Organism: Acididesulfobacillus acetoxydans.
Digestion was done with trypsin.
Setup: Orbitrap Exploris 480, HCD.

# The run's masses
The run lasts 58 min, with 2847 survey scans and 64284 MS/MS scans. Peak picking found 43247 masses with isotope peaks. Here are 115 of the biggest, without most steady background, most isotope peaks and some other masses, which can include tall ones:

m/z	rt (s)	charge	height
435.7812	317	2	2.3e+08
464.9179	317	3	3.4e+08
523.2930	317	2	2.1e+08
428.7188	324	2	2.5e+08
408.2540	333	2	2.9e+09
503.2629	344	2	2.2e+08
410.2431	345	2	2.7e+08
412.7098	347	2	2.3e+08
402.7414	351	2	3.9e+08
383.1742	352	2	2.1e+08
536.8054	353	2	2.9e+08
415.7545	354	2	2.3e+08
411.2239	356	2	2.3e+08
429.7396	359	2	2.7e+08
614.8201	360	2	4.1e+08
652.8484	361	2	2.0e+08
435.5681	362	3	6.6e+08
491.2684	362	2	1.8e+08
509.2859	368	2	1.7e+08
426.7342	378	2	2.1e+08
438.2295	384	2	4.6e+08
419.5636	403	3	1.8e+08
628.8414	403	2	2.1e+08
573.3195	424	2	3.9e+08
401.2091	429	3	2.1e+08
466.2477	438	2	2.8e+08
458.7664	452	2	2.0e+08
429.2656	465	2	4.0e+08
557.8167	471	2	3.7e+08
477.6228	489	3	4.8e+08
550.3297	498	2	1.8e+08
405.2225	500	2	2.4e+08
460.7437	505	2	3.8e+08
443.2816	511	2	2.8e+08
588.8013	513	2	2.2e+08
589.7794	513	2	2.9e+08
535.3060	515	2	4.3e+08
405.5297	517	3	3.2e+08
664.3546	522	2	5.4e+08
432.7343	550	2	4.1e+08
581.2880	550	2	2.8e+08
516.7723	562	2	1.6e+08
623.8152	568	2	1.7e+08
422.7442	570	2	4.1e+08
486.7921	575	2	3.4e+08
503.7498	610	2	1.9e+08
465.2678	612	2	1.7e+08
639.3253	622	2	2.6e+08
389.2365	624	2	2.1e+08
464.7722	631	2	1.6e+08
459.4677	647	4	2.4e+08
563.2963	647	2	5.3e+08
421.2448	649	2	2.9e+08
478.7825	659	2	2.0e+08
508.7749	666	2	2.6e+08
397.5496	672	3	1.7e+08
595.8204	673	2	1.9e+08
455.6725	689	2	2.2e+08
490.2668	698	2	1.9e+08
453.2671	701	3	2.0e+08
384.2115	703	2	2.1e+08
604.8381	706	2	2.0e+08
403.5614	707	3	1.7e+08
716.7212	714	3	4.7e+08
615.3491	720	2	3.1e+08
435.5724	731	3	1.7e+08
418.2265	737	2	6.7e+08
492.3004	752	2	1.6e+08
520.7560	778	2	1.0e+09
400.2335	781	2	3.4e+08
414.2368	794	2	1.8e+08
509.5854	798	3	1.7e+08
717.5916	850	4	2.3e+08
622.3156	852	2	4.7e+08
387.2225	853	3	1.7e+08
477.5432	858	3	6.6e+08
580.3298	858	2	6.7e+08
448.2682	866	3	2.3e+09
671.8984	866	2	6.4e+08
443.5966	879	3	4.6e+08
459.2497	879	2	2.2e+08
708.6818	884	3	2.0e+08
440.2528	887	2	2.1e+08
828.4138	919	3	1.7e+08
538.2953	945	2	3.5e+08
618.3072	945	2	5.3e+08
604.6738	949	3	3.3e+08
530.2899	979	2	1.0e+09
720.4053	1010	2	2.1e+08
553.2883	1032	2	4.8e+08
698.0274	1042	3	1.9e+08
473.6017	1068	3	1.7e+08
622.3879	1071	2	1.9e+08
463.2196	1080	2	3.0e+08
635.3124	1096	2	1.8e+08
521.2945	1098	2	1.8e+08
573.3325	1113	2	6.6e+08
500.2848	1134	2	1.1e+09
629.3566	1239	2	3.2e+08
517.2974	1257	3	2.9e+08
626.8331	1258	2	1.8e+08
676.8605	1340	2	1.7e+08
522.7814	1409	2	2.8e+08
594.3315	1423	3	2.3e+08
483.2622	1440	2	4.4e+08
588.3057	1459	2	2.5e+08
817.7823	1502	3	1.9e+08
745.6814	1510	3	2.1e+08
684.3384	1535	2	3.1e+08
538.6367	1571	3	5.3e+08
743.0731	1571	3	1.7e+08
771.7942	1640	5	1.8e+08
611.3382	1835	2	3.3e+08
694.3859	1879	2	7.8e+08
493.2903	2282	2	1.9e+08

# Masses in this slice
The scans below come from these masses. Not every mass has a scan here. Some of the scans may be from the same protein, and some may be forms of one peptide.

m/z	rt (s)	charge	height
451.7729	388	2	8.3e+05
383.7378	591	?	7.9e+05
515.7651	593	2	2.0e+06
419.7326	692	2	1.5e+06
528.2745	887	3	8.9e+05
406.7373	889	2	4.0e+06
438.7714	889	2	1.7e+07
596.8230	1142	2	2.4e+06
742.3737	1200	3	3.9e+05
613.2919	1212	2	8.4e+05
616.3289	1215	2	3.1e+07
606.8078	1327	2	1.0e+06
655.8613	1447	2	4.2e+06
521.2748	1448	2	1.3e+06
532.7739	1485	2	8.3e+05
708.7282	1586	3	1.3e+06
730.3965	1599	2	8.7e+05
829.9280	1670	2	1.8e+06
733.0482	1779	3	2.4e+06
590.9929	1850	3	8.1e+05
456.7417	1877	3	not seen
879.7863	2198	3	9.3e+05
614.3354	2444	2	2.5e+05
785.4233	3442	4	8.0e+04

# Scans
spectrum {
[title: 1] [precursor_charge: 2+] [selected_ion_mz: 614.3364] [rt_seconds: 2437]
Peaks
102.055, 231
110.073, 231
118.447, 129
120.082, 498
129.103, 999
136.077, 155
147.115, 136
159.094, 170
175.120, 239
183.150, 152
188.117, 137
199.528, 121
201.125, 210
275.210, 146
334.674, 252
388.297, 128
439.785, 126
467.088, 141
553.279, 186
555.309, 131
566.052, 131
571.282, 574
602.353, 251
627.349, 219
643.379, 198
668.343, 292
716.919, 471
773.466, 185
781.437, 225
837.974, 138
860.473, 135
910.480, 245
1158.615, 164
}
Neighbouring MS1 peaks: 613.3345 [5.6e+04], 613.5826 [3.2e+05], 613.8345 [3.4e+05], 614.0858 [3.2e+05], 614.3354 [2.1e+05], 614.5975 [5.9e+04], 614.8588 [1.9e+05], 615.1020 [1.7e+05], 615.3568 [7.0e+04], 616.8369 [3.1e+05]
Shortlist: unknown

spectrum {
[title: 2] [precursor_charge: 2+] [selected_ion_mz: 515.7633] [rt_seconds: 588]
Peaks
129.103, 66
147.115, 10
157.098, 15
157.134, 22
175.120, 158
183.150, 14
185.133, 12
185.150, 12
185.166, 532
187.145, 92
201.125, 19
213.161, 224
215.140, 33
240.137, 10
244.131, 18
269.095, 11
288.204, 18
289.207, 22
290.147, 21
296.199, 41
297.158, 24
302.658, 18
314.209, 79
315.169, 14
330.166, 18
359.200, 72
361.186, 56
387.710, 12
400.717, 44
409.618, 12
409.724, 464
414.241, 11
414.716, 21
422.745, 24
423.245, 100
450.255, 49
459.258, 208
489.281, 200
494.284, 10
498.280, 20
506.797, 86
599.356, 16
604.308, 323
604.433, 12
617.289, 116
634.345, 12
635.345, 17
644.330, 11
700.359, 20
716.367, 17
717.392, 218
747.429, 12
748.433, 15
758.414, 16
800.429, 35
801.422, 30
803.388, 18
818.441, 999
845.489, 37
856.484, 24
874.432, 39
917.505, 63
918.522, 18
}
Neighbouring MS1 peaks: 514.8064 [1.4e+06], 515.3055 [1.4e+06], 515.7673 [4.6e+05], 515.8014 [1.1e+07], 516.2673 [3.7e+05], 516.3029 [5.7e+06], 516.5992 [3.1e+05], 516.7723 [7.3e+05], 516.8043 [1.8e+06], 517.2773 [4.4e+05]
Shortlist:
1. GVASVPTEDR	90%
Assigned peaks: 175.120 y(1)+ +R, 290.147 y(2)+ +D, 617.289 y(5)+ +PTE, 716.367 y(6)+ +V, 803.388 y(7)+ +S, 874.432 y(8)+ +A, 157.098 b(2)+ +GV, 315.169 b(4)+ +AS, 414.241 b(5)+ +V, 297.158 b(4)-H2O+, 129.103 a(2)+
Probably mixed in: LVTLDKADR, charge 2, m/z 515.80; its peaks: 213.161 b(2)+, 314.209 b(3)+, 361.186 y(3)+, 489.281 y(4)+, 604.308 y(5)+, 717.392 y(6)+, 818.441 y(7)+, 856.484 b(8)+, 917.505 y(8)+

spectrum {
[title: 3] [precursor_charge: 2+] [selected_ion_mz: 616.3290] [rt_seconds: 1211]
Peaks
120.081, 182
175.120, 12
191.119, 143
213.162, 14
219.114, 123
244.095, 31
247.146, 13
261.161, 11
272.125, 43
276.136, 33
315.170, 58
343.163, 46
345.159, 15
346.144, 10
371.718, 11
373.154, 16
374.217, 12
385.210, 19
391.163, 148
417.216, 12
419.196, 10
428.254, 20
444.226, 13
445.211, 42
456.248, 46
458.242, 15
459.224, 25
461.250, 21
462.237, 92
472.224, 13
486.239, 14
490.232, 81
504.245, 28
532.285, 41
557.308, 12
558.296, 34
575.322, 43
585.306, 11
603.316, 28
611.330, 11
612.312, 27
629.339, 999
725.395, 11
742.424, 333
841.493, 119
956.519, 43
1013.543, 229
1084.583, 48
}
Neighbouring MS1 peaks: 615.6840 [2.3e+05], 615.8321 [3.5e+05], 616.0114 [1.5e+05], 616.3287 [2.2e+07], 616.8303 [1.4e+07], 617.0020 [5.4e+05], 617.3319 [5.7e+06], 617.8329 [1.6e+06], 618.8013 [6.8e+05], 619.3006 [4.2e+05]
Shortlist:
1. FAGDVLPASAAGR	99%
Assigned peaks: 175.120 y(1)+ +R, 374.217 y(4)+ +AAG, 461.250 y(5)+ +S, 532.285 y(6)+ +A, 629.339 y(7)+ +P, 315.170 y(7)++, 742.424 y(8)+ +L, 371.718 y(8)++, 841.493 y(9)+ +V, 956.519 y(10)+ +D, 1013.543 y(11)+ +G, 1084.583 y(12)+ +A, 219.114 b(2)+ +FA, 276.136 b(3)+ +G, 391.163 b(4)+ +D, 490.232 b(5)+ +V, 603.316 b(6)+ +L, 444.226 y(5)-NH3+, 611.330 y(7)-H2O+, 612.312 y(7)-NH3+, 725.395 y(8)-NH3+, 373.154 b(4)-H2O+, 472.224 b(5)-H2O+, 585.306 b(6)-H2O+, 191.119 a(2)+, 462.237 a(5)+, 575.322 a(6)+, 213.162 VL internal, 244.095 AGD internal, 272.125 GDV internal, 343.163 AGDV internal, 385.210 GDVL internal, 120.081 imm. F

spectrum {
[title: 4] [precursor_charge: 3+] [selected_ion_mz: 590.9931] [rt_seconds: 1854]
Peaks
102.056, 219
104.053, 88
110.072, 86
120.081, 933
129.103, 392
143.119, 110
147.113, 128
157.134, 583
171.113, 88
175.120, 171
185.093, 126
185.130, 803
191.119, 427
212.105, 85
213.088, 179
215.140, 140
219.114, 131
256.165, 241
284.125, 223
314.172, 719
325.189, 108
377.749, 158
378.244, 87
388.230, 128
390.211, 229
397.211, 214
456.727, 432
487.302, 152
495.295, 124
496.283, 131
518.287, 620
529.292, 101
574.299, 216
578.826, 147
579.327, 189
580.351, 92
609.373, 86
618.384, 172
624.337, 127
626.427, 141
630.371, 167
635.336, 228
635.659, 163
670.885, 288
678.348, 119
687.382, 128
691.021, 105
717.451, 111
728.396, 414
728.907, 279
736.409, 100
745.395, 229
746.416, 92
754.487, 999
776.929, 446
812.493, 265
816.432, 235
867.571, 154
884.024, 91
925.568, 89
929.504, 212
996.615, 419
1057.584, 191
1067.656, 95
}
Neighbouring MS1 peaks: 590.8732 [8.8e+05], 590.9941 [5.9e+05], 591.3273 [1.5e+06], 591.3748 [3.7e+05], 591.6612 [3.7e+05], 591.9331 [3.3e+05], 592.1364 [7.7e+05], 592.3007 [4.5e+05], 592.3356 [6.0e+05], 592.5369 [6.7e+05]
Shortlist:
1. FAPDALVQLADQARQK	99%
Assigned peaks: 147.113 y(1)+ +K, 630.371 y(5)+, 745.395 y(6)+ +D, 816.432 y(7)+ +A, 929.504 y(8)+ +L, 1057.584 y(9)+ +Q, 529.292 y(9)++, 578.826 y(10)++ +V, 670.885 y(12)++ +AL, 728.396 y(13)++ +D, 776.929 y(14)++ +P, 518.287 y(14)+++, 219.114 b(2)+ +FA, 129.103 y(1)-H2O+, 191.119 a(2)+, 284.125 APD internal, 397.211 PDAL internal, 624.337 PDALVQ internal, 120.081 imm. F, 579.327 y(10)++ iso1
Probably mixed in: ALALGEPLGLVK, charge 2, m/z 590.87; its peaks: 185.130 b(2)+, 256.165 b(3)+, 626.427 y(6)+, 812.493 y(8)+, 925.568 y(9)+, 996.615 y(10)+

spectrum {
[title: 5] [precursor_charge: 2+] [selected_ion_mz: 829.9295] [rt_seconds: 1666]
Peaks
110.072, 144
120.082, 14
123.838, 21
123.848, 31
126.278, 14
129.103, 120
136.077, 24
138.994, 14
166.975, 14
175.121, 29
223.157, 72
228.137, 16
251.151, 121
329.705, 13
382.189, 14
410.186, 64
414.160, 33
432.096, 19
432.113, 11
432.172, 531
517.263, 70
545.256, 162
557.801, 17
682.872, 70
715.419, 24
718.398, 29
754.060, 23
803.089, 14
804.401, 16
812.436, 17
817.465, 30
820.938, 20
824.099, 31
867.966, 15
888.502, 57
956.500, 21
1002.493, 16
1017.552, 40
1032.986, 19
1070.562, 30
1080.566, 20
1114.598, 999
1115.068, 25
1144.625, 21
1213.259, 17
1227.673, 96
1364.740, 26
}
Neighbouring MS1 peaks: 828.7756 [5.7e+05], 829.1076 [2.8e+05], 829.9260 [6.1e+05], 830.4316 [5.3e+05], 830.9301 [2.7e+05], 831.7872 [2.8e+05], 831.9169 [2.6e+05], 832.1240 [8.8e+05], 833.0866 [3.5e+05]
Shortlist:
1. YMHLPEAVITTPMR	99%
Assigned peaks: 175.121 y(1)+ +R, 718.398 y(6)+, 817.465 y(7)+ +V, 888.502 y(8)+ +A, 1017.552 y(9)+ +E, 1114.598 y(10)+ +P, 557.801 y(10)++, 1227.673 y(11)+ +L, 1364.740 y(12)+ +H, 682.872 y(12)++, 432.172 b(3)+ +YMH, 545.256 b(4)+ +L, 414.160 b(3)-H2O+, 517.263 a(4)+, 223.157 HL-CO internal, 251.151 HL internal, 110.072 imm. H, 136.077 imm. Y

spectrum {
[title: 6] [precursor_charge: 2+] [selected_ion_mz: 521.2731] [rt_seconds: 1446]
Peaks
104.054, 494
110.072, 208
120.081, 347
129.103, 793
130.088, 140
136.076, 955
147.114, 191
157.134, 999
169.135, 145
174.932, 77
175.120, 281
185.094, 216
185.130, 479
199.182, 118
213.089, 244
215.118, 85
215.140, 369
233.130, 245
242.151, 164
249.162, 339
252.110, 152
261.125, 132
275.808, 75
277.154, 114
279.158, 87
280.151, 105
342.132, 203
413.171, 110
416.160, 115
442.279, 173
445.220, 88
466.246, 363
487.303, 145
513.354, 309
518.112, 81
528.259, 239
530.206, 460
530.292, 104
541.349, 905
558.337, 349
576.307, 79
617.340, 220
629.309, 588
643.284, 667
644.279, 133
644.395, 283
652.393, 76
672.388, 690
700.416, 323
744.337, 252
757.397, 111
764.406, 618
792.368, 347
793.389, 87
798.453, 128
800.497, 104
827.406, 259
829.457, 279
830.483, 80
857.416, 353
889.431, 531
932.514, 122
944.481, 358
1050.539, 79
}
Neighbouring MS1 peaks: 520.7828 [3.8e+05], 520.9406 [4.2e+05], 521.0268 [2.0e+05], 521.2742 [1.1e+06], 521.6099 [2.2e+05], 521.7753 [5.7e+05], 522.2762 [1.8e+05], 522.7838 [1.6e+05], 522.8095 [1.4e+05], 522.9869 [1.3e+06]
Shortlist:
1. PDEAAAAALGR	90%
Assigned peaks: 175.120 y(1)+ +R, 487.303 y(5)+, 558.337 y(6)+ +A, 700.416 y(8)+ +AA, 829.457 y(9)+ +E, 944.481 y(10)+ +D, 213.089 b(2)+ +PD, 342.132 b(3)+ +E, 413.171 b(4)+ +A, 215.118 y(2)-NH3+, 185.094 a(2)+

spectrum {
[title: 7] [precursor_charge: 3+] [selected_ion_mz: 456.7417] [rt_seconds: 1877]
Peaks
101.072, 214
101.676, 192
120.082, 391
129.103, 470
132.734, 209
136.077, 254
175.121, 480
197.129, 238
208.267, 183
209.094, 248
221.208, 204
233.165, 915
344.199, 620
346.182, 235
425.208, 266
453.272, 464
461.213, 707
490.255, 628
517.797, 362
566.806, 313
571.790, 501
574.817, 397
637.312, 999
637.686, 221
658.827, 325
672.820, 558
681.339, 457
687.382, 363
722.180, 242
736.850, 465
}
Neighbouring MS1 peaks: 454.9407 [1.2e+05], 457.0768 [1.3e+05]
Shortlist: no reliable match

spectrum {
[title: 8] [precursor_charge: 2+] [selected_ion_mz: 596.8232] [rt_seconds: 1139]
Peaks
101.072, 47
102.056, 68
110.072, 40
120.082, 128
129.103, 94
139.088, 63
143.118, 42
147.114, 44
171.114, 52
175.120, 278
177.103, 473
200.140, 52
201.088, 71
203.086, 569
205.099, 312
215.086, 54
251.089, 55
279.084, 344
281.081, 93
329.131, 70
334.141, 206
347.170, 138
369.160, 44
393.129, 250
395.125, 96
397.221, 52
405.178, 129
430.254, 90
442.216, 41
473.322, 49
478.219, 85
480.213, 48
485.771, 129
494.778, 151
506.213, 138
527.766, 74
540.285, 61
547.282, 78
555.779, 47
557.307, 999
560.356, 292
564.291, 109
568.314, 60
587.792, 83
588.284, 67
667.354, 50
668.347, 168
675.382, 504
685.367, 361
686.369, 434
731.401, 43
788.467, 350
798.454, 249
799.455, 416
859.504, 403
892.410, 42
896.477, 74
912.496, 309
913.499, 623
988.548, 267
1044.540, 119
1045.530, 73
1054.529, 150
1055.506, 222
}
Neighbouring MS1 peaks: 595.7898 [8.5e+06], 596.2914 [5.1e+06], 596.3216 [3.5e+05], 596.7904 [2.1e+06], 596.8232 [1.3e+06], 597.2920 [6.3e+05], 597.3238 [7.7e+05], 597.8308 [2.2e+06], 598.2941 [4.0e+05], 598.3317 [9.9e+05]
Shortlist:
1. GFEALDSGLRK	99%
Assigned peaks: 147.114 y(1)+ +K, 473.322 y(4)+ +GLR, 560.356 y(5)+ +S, 675.382 y(6)+ +D, 788.467 y(7)+ +L, 859.504 y(8)+ +A, 430.254 y(8)++, 988.548 y(9)+ +E, 494.778 y(9)++, 568.314 y(10)++ +F, 205.099 b(2)+ +GF, 334.141 b(3)+ +E, 405.178 b(4)+ +A, 129.103 y(1)-H2O+, 485.771 y(9)-H2O++, 177.103 a(2)+, 102.056 imm. E, 120.082 imm. F

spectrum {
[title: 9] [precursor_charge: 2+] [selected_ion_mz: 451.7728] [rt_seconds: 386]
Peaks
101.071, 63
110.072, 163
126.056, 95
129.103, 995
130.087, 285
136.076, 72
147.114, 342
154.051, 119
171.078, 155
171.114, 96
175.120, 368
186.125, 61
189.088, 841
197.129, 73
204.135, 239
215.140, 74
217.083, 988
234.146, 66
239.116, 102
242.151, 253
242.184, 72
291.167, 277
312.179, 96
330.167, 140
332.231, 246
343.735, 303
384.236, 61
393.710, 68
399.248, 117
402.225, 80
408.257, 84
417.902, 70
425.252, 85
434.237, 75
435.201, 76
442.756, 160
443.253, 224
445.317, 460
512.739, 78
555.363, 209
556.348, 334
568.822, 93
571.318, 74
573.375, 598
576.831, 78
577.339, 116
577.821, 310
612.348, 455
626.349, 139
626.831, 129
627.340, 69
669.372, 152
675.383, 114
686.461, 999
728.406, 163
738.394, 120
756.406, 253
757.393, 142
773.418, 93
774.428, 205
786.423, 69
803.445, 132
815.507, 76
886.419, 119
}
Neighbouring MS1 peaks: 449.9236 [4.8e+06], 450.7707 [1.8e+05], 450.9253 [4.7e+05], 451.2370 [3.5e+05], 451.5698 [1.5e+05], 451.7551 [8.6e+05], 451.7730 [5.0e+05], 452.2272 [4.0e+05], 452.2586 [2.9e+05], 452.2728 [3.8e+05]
Shortlist:
1. SEIQLKGK	99%
Assigned peaks: 147.114 y(1)+ +K, 204.135 y(2)+ +G, 332.231 y(3)+ +K, 445.317 y(4)+ +L, 573.375 y(5)+ +Q, 686.461 y(6)+ +I, 343.735 y(6)++, 815.507 y(7)+ +E, 408.257 y(7)++, 217.083 b(2)+ +SE, 330.167 b(3)+ +I, 571.318 b(5)+ +QL, 129.103 y(1)-H2O+, 130.087 y(1)-NH3+, 186.125 y(2)-H2O+, 556.348 y(5)-NH3+, 399.248 y(7)-H2O++, 189.088 a(2)+, 443.253 parent-NH3++, 242.151 IQ internal, 101.071 imm. Q

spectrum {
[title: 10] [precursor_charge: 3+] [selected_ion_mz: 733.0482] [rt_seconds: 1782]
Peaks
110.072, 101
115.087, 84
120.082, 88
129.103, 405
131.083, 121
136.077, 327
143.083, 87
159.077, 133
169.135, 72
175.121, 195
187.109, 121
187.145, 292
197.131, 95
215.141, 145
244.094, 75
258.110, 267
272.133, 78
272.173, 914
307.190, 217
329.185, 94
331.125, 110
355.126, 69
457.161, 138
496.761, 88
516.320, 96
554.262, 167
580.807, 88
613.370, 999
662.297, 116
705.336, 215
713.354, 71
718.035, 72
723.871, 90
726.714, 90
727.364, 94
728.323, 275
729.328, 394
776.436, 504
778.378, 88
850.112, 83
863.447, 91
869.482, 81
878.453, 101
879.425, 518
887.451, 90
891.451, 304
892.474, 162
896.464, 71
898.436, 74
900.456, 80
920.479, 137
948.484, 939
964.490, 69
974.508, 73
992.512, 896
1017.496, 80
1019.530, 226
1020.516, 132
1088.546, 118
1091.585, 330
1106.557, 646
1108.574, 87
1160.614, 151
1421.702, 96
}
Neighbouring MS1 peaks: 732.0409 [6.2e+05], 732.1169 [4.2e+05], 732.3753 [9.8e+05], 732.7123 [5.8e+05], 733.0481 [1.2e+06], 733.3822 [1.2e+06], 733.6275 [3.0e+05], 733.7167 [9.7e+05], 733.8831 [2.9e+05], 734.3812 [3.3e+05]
Shortlist:
1. TLSDHPVELVSAGDYPEVLR	99%
Assigned peaks: 175.121 y(1)+ +R, 516.320 y(4)+ +EVL, 613.370 y(5)+ +P, 307.190 y(5)++, 776.436 y(6)+ +Y, 948.484 y(8)+ +GD, 1019.530 y(9)+ +A, 1106.557 y(10)+ +S, 215.141 b(2)+ +TL, 554.262 b(5)+ +SDH, 879.425 b(8)+ +PVE, 992.512 b(9)+ +L, 496.761 b(9)++, 1091.585 b(10)+ +V, 1421.702 b(14)+, 1088.546 y(10)-H2O+, 197.131 b(2)-H2O+, 974.508 b(9)-H2O+, 1160.614 b(11)-H2O+, 580.807 b(11)-H2O++, 187.145 a(2)+, 727.364 parent-NH3+++, 131.083 SA-CO internal, 159.077 SA internal, 187.109 VS internal, 244.094 AGD internal, 331.125 SAGD internal, 110.072 imm. H, 136.077 imm. Y
Probably mixed in: AADVGADLVGKVEAGIPEDDPR, charge 3, m/z 732.04; its peaks: 143.083 b(2)+, 258.110 b(3)+, 272.173 y(2)+, 713.354 b(8)+, 728.323 y(6)+, 898.436 y(8)+

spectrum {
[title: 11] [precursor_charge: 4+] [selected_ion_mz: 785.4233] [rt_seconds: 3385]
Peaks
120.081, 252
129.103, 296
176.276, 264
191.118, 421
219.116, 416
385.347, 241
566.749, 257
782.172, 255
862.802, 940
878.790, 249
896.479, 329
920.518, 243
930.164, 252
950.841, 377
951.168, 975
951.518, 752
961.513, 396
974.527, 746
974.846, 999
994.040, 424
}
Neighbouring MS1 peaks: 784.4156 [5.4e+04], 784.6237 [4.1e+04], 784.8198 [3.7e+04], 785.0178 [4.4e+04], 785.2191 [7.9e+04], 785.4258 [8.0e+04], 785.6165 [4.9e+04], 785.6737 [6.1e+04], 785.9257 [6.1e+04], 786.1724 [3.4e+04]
Shortlist: no reliable match

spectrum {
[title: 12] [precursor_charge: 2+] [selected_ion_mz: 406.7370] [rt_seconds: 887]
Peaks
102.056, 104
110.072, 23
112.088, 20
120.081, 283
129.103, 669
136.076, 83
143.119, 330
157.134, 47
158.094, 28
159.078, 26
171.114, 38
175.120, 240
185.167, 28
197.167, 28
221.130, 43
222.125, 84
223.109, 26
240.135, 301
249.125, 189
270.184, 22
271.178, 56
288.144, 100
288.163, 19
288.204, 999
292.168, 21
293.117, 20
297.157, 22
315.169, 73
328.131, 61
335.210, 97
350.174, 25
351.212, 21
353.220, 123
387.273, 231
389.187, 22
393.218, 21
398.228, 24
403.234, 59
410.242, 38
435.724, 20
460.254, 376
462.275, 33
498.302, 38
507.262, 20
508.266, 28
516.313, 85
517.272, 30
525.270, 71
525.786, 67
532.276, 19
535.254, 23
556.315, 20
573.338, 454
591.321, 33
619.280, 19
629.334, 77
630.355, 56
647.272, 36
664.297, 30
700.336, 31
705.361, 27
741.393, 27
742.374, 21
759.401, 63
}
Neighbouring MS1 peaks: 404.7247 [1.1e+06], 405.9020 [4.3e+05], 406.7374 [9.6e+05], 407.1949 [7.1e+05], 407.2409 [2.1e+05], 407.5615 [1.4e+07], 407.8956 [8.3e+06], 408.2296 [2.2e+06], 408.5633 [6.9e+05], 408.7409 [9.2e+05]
Shortlist:
1. (-17.03)-QKLGDLR	99%
Assigned peaks: 175.120 y(1)+ +R, 288.204 y(2)+ +L, 403.234 y(3)+ +D, 460.254 y(4)+ +G, 573.338 y(5)+ +L, 240.135 b(2)+ +(-17.03)-QK, 353.220 b(3)+ +L, 410.242 b(4)+ +G, 525.270 b(5)+ +D, 158.094 y(1)-NH3+, 271.178 y(2)-NH3+, 556.315 y(5)-NH3+, 222.125 b(2)-H2O+, 223.109 b(2)-NH3+, 335.210 b(3)-H2O+, 393.218 b(4)-NH3+, 507.262 b(5)-H2O+, 398.228 parent-NH3++, 112.088 imm. R-NH3
Probably mixed in: GIKYENEVIR, charge 3, m/z 407.56; its peaks: 171.114 b(2)+, 387.273 y(3)+, 462.275 b(4)+, 516.313 y(4)+, 591.321 b(5)+, 705.361 b(6)+, 759.401 y(6)+

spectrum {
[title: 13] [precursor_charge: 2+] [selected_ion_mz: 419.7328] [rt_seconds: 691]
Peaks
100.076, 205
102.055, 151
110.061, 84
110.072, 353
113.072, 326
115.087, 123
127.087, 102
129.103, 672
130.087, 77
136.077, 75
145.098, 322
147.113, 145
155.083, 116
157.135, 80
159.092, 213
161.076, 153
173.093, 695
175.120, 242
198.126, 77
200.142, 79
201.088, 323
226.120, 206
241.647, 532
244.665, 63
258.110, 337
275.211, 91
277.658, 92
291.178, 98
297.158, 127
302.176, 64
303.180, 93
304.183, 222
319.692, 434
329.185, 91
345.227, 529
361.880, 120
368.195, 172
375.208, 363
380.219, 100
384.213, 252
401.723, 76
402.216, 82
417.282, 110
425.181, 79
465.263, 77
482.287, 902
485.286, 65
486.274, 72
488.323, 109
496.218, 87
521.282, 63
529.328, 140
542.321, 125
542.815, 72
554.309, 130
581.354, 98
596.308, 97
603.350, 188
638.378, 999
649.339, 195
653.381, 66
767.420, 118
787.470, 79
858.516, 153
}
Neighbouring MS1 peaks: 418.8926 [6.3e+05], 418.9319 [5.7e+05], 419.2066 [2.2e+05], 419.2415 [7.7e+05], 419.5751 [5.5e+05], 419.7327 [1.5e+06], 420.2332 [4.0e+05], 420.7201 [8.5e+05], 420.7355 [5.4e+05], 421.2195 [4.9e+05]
Shortlist:
1. AEGVHGLR	99%
Assigned peaks: 175.120 y(1)+ +R, 345.227 y(3)+ +GL, 482.287 y(4)+ +H, 241.647 y(4)++, 581.354 y(5)+ +V, 291.178 y(5)++, 638.378 y(6)+ +G, 319.692 y(6)++, 767.420 y(7)+ +E, 384.213 y(7)++, 201.088 b(2)+ +AE, 258.110 b(3)+ +G, 465.263 y(4)-NH3+, 375.208 y(7)-H2O++, 173.093 a(2)+, 102.055 imm. E, 110.072 imm. H

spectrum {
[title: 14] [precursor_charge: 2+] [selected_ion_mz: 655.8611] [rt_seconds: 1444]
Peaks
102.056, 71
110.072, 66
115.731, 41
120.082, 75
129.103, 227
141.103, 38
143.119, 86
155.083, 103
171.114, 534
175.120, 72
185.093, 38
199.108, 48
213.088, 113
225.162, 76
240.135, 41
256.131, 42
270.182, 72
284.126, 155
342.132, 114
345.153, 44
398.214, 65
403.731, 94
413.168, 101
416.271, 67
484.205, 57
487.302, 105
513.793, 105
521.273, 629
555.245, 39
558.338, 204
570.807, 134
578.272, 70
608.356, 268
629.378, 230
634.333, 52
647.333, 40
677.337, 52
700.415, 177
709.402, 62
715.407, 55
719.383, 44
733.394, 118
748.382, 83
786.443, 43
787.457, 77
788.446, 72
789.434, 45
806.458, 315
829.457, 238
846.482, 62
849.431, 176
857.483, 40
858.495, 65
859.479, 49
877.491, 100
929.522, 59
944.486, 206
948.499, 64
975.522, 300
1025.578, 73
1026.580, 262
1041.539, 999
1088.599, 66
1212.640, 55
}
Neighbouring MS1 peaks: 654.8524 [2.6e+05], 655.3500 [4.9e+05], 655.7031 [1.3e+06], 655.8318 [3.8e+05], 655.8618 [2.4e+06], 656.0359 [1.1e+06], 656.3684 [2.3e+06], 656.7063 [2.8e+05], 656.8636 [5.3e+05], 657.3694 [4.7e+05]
Against scan 6, this peptide measures about 269.18 Da heavier. Recurring here: scan 6's y(1)+, y(5)+, y(6)+, y(8)+, y(9)+ and y(10)+.
Shortlist:
1. VAVPDEAAAAALGR	99%
Assigned peaks: 175.120 y(1)+ +R, 487.302 y(5)+, 558.338 y(6)+ +A, 629.378 y(7)+ +A, 700.415 y(8)+ +A, 829.457 y(9)+ +E, 944.486 y(10)+ +D, 1041.539 y(11)+ +P, 521.273 y(11)++, 570.807 y(12)++ +V, 171.114 b(2)+ +VA, 270.182 b(3)+ +V, 143.119 a(2)+, 185.093 PD-CO internal, 213.088 PD internal, 342.132 PDE internal, 413.168 PDEA internal, 484.205 PDEAA internal, 555.245 PDEAAA internal, 102.056 imm. E
Probably mixed in: KIFSQELEIAPTPLHNK, charge 3, m/z 655.70; its peaks: 398.214 y(3)+, 608.356 y(5)+, 709.402 y(6)+, 733.394 b(6)+, 806.458 y(7)+, 846.482 b(7)+, 877.491 y(8)+, 975.522 b(8)+, 1088.599 b(9)+

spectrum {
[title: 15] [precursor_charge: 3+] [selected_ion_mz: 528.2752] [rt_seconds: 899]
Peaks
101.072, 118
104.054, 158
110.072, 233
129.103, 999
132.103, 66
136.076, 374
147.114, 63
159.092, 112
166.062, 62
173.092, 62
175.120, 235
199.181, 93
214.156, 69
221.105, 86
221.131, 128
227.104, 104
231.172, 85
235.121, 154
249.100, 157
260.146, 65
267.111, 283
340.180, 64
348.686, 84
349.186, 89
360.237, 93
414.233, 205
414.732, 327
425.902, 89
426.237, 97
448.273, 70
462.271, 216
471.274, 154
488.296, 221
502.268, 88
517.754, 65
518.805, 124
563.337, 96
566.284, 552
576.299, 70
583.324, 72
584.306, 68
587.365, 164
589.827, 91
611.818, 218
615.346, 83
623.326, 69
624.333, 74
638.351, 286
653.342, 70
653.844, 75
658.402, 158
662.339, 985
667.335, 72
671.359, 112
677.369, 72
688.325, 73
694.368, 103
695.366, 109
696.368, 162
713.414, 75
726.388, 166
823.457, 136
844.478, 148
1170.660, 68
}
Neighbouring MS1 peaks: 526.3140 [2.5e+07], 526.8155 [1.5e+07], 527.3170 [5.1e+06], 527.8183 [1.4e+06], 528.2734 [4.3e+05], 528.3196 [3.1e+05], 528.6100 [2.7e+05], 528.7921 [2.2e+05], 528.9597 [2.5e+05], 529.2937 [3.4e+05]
Shortlist:
1. MKTAAQYEESLRR	90%
Assigned peaks: 175.120 y(1)+ +R, 576.299 y(9)++, 611.818 y(10)++ +A, 662.339 y(11)++ +T, 726.388 y(12)++ +K, 260.146 b(2)+ +MK, 653.342 y(11)-H2O++, 101.072 imm. Q, 104.054 imm. M, 136.076 imm. Y, 653.844 y(11)-H2O++ iso1

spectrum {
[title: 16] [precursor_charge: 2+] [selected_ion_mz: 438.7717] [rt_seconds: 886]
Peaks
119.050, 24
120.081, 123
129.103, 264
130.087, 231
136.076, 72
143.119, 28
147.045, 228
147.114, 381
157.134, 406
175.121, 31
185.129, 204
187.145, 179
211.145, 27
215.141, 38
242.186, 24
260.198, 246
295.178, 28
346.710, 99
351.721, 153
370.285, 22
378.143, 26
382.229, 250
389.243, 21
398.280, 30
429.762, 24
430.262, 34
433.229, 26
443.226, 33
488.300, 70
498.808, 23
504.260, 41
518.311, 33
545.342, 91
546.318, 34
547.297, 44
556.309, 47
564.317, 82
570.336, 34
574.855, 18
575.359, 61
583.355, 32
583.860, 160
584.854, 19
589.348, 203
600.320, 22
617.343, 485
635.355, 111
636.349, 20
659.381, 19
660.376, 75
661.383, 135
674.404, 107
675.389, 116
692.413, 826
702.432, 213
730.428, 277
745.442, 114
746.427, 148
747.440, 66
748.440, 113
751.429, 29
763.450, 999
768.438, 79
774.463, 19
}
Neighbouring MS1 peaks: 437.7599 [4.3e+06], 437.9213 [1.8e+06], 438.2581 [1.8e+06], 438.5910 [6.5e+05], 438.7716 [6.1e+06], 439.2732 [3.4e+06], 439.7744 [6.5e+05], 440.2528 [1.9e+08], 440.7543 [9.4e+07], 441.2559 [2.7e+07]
Shortlist:
1. LAFRELK	99%
Assigned peaks: 147.114 y(1)+ +K, 260.198 y(2)+ +L, 389.243 y(3)+ +E, 545.342 y(4)+ +R, 692.413 y(5)+ +F, 346.710 y(5)++, 763.450 y(6)+ +A, 382.229 y(6)++, 185.129 b(2)+ +LA, 488.300 b(4)+ +FR, 617.343 b(5)+ +E, 730.428 b(6)+ +L, 129.103 y(1)-H2O+, 130.087 y(1)-NH3+, 242.186 y(2)-H2O+, 674.404 y(5)-H2O+, 675.389 y(5)-NH3+, 745.442 y(6)-H2O+, 746.427 y(6)-NH3+, 600.320 b(5)-NH3+, 157.134 a(2)+, 589.348 a(5)+, 702.432 a(6)+, 429.762 parent-H2O++, 430.262 parent-NH3++, 504.260 AFRE internal, 120.081 imm. F

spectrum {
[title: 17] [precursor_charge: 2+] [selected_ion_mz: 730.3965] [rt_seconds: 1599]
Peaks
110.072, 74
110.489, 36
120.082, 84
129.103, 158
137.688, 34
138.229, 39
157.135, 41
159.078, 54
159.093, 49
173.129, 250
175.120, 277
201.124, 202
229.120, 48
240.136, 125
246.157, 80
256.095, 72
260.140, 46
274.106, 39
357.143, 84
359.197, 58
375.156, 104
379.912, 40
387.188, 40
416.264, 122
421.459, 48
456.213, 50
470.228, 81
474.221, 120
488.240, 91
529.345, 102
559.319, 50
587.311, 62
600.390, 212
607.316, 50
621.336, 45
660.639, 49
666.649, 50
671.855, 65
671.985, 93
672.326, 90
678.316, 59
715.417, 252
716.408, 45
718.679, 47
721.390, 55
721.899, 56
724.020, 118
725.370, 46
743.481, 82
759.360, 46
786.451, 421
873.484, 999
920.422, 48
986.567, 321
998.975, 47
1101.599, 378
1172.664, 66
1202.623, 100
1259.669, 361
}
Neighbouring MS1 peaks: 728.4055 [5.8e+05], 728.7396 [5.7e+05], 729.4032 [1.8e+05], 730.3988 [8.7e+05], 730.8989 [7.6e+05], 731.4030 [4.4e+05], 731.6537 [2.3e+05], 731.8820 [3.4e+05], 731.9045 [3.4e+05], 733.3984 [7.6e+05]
Shortlist:
1. VTGTDLSADALAVAR	99%
Assigned peaks: 175.120 y(1)+ +R, 246.157 y(2)+ +A, 416.264 y(4)+ +AV, 529.345 y(5)+ +L, 600.390 y(6)+ +A, 715.417 y(7)+ +D, 786.451 y(8)+ +A, 873.484 y(9)+ +S, 986.567 y(10)+ +L, 1101.599 y(11)+ +D, 1259.669 y(13)+ +GT, 201.124 b(2)+ +VT, 359.197 b(4)+ +GT, 474.221 b(5)+ +D, 587.311 b(6)+ +L, 621.336 y(13)-H2O++, 671.855 y(14)-H2O++, 240.136 b(3)-H2O+, 456.213 b(5)-H2O+, 173.129 a(2)+, 721.390 parent-H2O++, 159.078 TG internal, 229.120 DL internal, 256.095 GTD-H2O internal, 274.106 GTD internal, 375.156 TGTD internal, 387.188 GTDL internal

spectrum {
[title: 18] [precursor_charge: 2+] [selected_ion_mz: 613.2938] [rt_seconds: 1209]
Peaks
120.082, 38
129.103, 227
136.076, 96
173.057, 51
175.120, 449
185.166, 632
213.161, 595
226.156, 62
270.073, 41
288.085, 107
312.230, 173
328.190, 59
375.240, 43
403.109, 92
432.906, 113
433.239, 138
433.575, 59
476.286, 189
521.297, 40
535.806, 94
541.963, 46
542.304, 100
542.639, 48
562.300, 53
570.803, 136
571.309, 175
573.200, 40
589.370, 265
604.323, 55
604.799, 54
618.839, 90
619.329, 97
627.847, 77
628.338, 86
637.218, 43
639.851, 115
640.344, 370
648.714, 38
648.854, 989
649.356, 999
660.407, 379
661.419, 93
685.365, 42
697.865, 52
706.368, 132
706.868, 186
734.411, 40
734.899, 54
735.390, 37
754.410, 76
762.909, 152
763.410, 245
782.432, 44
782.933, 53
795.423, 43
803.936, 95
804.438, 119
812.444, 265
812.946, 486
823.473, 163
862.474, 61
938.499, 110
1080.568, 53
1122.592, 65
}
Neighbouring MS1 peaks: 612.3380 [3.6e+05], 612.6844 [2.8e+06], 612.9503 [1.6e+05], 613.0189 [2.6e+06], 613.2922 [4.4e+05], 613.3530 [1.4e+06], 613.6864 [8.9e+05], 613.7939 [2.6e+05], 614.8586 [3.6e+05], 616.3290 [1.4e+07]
Shortlist:
1. DGDDYALTTVR	99%
Assigned peaks: 175.120 y(1)+ +R, 375.240 y(3)+ +TV, 476.286 y(4)+ +T, 589.370 y(5)+ +L, 660.407 y(6)+ +A, 823.473 y(7)+ +Y, 938.499 y(8)+ +D, 173.057 b(2)+ +DG, 288.085 b(3)+ +D, 403.109 b(4)+ +D, 637.218 b(6)+ +YA, 270.073 b(3)-H2O+, 136.076 imm. Y

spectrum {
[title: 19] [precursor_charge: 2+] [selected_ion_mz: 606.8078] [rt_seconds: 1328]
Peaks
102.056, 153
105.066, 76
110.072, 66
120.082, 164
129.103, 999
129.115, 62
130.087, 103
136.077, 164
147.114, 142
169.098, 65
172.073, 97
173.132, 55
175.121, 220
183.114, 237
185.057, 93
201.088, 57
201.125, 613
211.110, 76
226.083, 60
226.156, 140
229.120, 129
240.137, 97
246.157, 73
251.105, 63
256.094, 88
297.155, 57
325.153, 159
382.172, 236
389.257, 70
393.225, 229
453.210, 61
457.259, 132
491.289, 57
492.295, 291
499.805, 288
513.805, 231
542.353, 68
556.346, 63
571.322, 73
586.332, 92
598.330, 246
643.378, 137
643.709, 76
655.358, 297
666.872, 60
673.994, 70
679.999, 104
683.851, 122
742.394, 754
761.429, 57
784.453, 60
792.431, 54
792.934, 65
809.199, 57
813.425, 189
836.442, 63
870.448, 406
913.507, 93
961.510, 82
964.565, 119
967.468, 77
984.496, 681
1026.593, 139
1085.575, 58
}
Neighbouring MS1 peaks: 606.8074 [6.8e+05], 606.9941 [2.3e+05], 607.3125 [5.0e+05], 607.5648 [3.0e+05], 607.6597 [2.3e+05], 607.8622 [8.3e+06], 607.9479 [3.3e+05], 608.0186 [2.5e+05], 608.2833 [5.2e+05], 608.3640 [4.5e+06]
Shortlist:
1. EVNGASYVFAR	99%
Assigned peaks: 175.121 y(1)+ +R, 246.157 y(2)+ +A, 393.225 y(3)+ +F, 492.295 y(4)+ +V, 655.358 y(5)+ +Y, 742.394 y(6)+ +S, 813.425 y(7)+ +A, 870.448 y(8)+ +G, 984.496 y(9)+ +N, 229.120 b(2)+ +EV, 967.468 b(9)+, 211.110 b(2)-H2O+, 325.153 b(3)-H2O+, 382.172 b(4)-H2O+, 453.210 b(5)-H2O+, 102.056 a(1)+, 201.125 a(2)+, 172.073 NG internal, 251.105 SY internal, 120.082 imm. F, 129.115 imm. R, 136.077 imm. Y

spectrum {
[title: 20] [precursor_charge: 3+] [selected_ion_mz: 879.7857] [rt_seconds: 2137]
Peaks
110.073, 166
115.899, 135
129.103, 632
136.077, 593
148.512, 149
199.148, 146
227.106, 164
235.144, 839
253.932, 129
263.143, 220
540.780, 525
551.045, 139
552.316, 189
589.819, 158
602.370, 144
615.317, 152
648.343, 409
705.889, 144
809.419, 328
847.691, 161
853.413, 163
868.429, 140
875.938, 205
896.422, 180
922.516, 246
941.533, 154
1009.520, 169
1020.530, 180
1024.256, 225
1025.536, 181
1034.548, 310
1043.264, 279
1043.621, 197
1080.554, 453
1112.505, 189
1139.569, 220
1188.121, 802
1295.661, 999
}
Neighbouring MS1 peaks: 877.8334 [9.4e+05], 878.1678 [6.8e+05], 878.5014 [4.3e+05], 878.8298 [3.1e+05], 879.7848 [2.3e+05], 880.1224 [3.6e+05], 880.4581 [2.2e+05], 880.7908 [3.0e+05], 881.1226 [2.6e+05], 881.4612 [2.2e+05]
Shortlist:
1. YVPEKFHEQLAPEFLQELYTR	90%
Assigned peaks: 552.316 y(4)+, 809.419 y(6)+ +QE, 922.516 y(7)+ +L, 1295.661 y(10)+ +PEF, 648.343 y(10)++, 1139.569 y(18)++, 1188.121 y(19)++ +P, 263.143 b(2)+ +YV, 235.144 a(2)+, 227.106 PE internal, 615.317 PEFLQ internal, 110.073 imm. H, 136.077 imm. Y

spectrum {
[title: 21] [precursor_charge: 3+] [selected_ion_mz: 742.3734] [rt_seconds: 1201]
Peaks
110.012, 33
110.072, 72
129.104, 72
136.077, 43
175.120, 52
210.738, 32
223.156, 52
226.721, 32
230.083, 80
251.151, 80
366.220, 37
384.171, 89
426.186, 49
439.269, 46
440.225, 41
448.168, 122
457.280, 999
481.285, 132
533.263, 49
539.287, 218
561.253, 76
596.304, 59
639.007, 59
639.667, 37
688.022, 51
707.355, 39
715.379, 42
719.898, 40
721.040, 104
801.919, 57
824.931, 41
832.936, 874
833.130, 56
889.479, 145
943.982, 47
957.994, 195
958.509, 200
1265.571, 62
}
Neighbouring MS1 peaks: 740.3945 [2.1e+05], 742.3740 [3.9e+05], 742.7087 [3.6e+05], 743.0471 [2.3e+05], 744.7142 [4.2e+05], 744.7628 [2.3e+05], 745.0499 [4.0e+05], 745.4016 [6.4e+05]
Shortlist:
1. YM(+15.99)HLPEAVITTPMREHQR	60%
Assigned peaks: 175.120 y(1)+ +R, 832.936 y(14)++, 889.479 y(15)++ +L, 639.007 y(16)+++ +H, 688.022 y(17)+++ +M(+15.99), 448.168 b(3)+ +YM(+15.99)H, 561.253 b(4)+ +L, 384.171 b(3)-CH4SO+, 721.040 parent-CH4SO+++, 110.072 imm. H, 136.077 imm. Y

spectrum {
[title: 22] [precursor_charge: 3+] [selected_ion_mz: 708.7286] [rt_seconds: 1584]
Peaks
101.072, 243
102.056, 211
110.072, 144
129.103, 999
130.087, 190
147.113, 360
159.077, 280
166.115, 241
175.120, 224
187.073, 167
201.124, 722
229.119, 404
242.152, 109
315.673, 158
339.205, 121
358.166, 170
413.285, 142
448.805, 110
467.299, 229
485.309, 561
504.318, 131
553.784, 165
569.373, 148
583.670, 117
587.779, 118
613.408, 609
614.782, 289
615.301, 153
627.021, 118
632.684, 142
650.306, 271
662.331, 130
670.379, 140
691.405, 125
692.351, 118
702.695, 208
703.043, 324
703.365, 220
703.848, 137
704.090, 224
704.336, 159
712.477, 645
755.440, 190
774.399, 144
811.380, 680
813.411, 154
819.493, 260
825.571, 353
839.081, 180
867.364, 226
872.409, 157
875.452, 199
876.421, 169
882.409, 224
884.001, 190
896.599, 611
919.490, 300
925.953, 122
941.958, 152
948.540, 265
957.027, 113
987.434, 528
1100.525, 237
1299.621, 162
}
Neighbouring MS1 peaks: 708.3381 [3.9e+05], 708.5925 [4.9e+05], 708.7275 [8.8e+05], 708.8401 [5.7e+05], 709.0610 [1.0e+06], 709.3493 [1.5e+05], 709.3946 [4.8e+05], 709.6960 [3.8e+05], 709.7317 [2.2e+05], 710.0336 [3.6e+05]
Shortlist:
1. DLEEKQEDLQALVKGPALK	99%
Assigned peaks: 147.113 y(1)+ +K, 485.309 y(5)+, 613.408 y(6)+ +K, 712.477 y(7)+ +V, 825.571 y(8)+ +L, 413.285 y(8)++, 896.599 y(9)+ +A, 448.805 y(9)++, 569.373 y(11)++ +LQ, 691.405 y(13)++ +ED, 755.440 y(14)++ +Q, 819.493 y(15)++ +K, 884.001 y(16)++ +E, 948.540 y(17)++ +E, 229.119 b(2)+ +DL, 358.166 b(3)+ +E, 615.301 b(5)+ +EK, 872.409 b(7)+ +QE, 987.434 b(8)+ +D, 1100.525 b(9)+ +L, 614.782 b(10)++ +Q, 1299.621 b(11)+ +A, 650.306 b(11)++, 129.103 y(1)-H2O+, 130.087 y(1)-NH3+, 504.318 y(10)-NH3++, 201.124 a(2)+, 703.043 parent-NH3+++, 242.152 LQ internal, 339.205 GPAL internal, 101.072 imm. Q, 102.056 imm. E

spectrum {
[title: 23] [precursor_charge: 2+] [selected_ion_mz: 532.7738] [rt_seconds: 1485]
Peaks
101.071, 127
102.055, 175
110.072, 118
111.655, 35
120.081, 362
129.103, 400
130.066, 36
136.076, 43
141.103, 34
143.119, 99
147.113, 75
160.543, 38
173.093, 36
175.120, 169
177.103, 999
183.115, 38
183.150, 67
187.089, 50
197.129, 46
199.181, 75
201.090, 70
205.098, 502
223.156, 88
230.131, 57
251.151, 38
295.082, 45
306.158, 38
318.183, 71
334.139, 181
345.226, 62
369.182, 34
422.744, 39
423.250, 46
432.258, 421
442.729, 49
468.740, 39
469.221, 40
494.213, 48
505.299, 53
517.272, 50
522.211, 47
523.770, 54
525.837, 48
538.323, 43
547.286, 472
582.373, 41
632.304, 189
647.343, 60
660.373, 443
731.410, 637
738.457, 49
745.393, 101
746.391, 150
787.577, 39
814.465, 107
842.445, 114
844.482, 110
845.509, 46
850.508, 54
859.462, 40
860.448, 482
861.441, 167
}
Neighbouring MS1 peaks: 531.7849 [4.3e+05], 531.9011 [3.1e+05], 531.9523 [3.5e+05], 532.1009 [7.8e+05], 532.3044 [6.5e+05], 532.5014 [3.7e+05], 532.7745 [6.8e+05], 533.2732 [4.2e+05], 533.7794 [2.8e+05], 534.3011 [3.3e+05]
Compared with scan 8, this peptide measures about 128.10 Da lighter. The peaks in common include that scan's b(2)+ and b(3)+. Shifted by that mass: that scan's y(4)+ to 345.226 (y(3)+ here), y(5)+ to 432.258 (y(4)+ here), y(6)+ to 547.286 (y(5)+ here), y(7)+ to 660.373 (y(6)+ here), y(8)+ to 731.410 (y(7)+ here).
Shortlist:
1. GFEALDSGLR	99%
Assigned peaks: 175.120 y(1)+ +R, 345.226 y(3)+ +GL, 432.258 y(4)+ +S, 547.286 y(5)+ +D, 660.373 y(6)+ +L, 731.410 y(7)+ +A, 860.448 y(8)+ +E, 205.098 b(2)+ +GF, 334.139 b(3)+ +E, 842.445 y(8)-H2O+, 187.089 b(2)-H2O+, 177.103 a(2)+, 523.770 parent-H2O++, 173.093 EA-CO internal, 201.090 EA internal, 102.055 imm. E, 120.081 imm. F

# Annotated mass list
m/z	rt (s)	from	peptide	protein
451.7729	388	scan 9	SEIQLKGK	BON domain protein (A0A8S0Y300)
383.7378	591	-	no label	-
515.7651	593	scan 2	GVASVPTEDR	4-hydroxybutyryl-CoA dehydratase/vinylacetyl-CoA-Delta-isomerase (A0A8S0WVH0)
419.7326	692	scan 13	AEGVHGLR	ispG
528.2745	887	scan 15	MKTAAQYEESLRR	4-hydroxybutyryl-CoA dehydratase/vinylacetyl-CoA-Delta-isomerase (A0A8S0WVH0)
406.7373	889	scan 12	(-17.03)-QKLGDLR	glyS
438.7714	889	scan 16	LAFRELK	glyS
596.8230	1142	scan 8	GFEALDSGLRK	glyS
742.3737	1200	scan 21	YM(+15.99)HLPEAVITTPMREHQR (uncertain)	glyS, if the peptide is right
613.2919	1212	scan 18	DGDDYALTTVR	glyS
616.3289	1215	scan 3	FAGDVLPASAAGR	glyS
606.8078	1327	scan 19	EVNGASYVFAR	glyS
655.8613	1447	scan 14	VAVPDEAAAAALGR	ispG
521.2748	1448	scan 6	PDEAAAAALGR	ispG
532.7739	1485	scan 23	GFEALDSGLR	glyS
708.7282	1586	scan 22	DLEEKQEDLQALVKGPALK	glyS
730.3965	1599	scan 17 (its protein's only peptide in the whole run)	VTGTDLSADALAVAR	prmC (rests on one peptide)
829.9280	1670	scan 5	YMHLPEAVITTPMR	glyS
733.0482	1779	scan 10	TLSDHPVELVSAGDYPEVLR	glyS
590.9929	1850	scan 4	FAPDALVQLADQARQK	glyS
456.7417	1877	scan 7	no label	-
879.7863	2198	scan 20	YVPEKFHEQLAPEFLQELYTR	hutU
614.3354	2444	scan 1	no label	-
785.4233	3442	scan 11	no label	-

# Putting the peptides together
- Scans 2 and 15: 2 peptides of 4-hydroxybutyryl-CoA dehydratase/vinylacetyl-CoA-Delta-isomerase (DEACI_0207, A0A8S0WVH0). These scans cover residues 1-13 and 414-423 of its 482 residues.
- Scans 3, 4, 5, 8, 10, 12, 16, 18, 19, 22 and 23: 11 peptides of Glycine--tRNA ligase beta subunit (glyS, A0A8S0VYY1). These scans cover residues 18-45, 59-77, 108-118, 190-209, 267-280, 304-314, 439-451 and 511-521 of its 700 residues. Scan 21 may belong here too.
- Scans 6, 13 and 14: 3 peptides of 4-hydroxy-3-methylbut-2-en-1-yl diphosphate synthase (flavodoxin) (ispG, A0A8S0Y3Y1). These scans cover residues 54-67 and 92-99 of its 357 residues.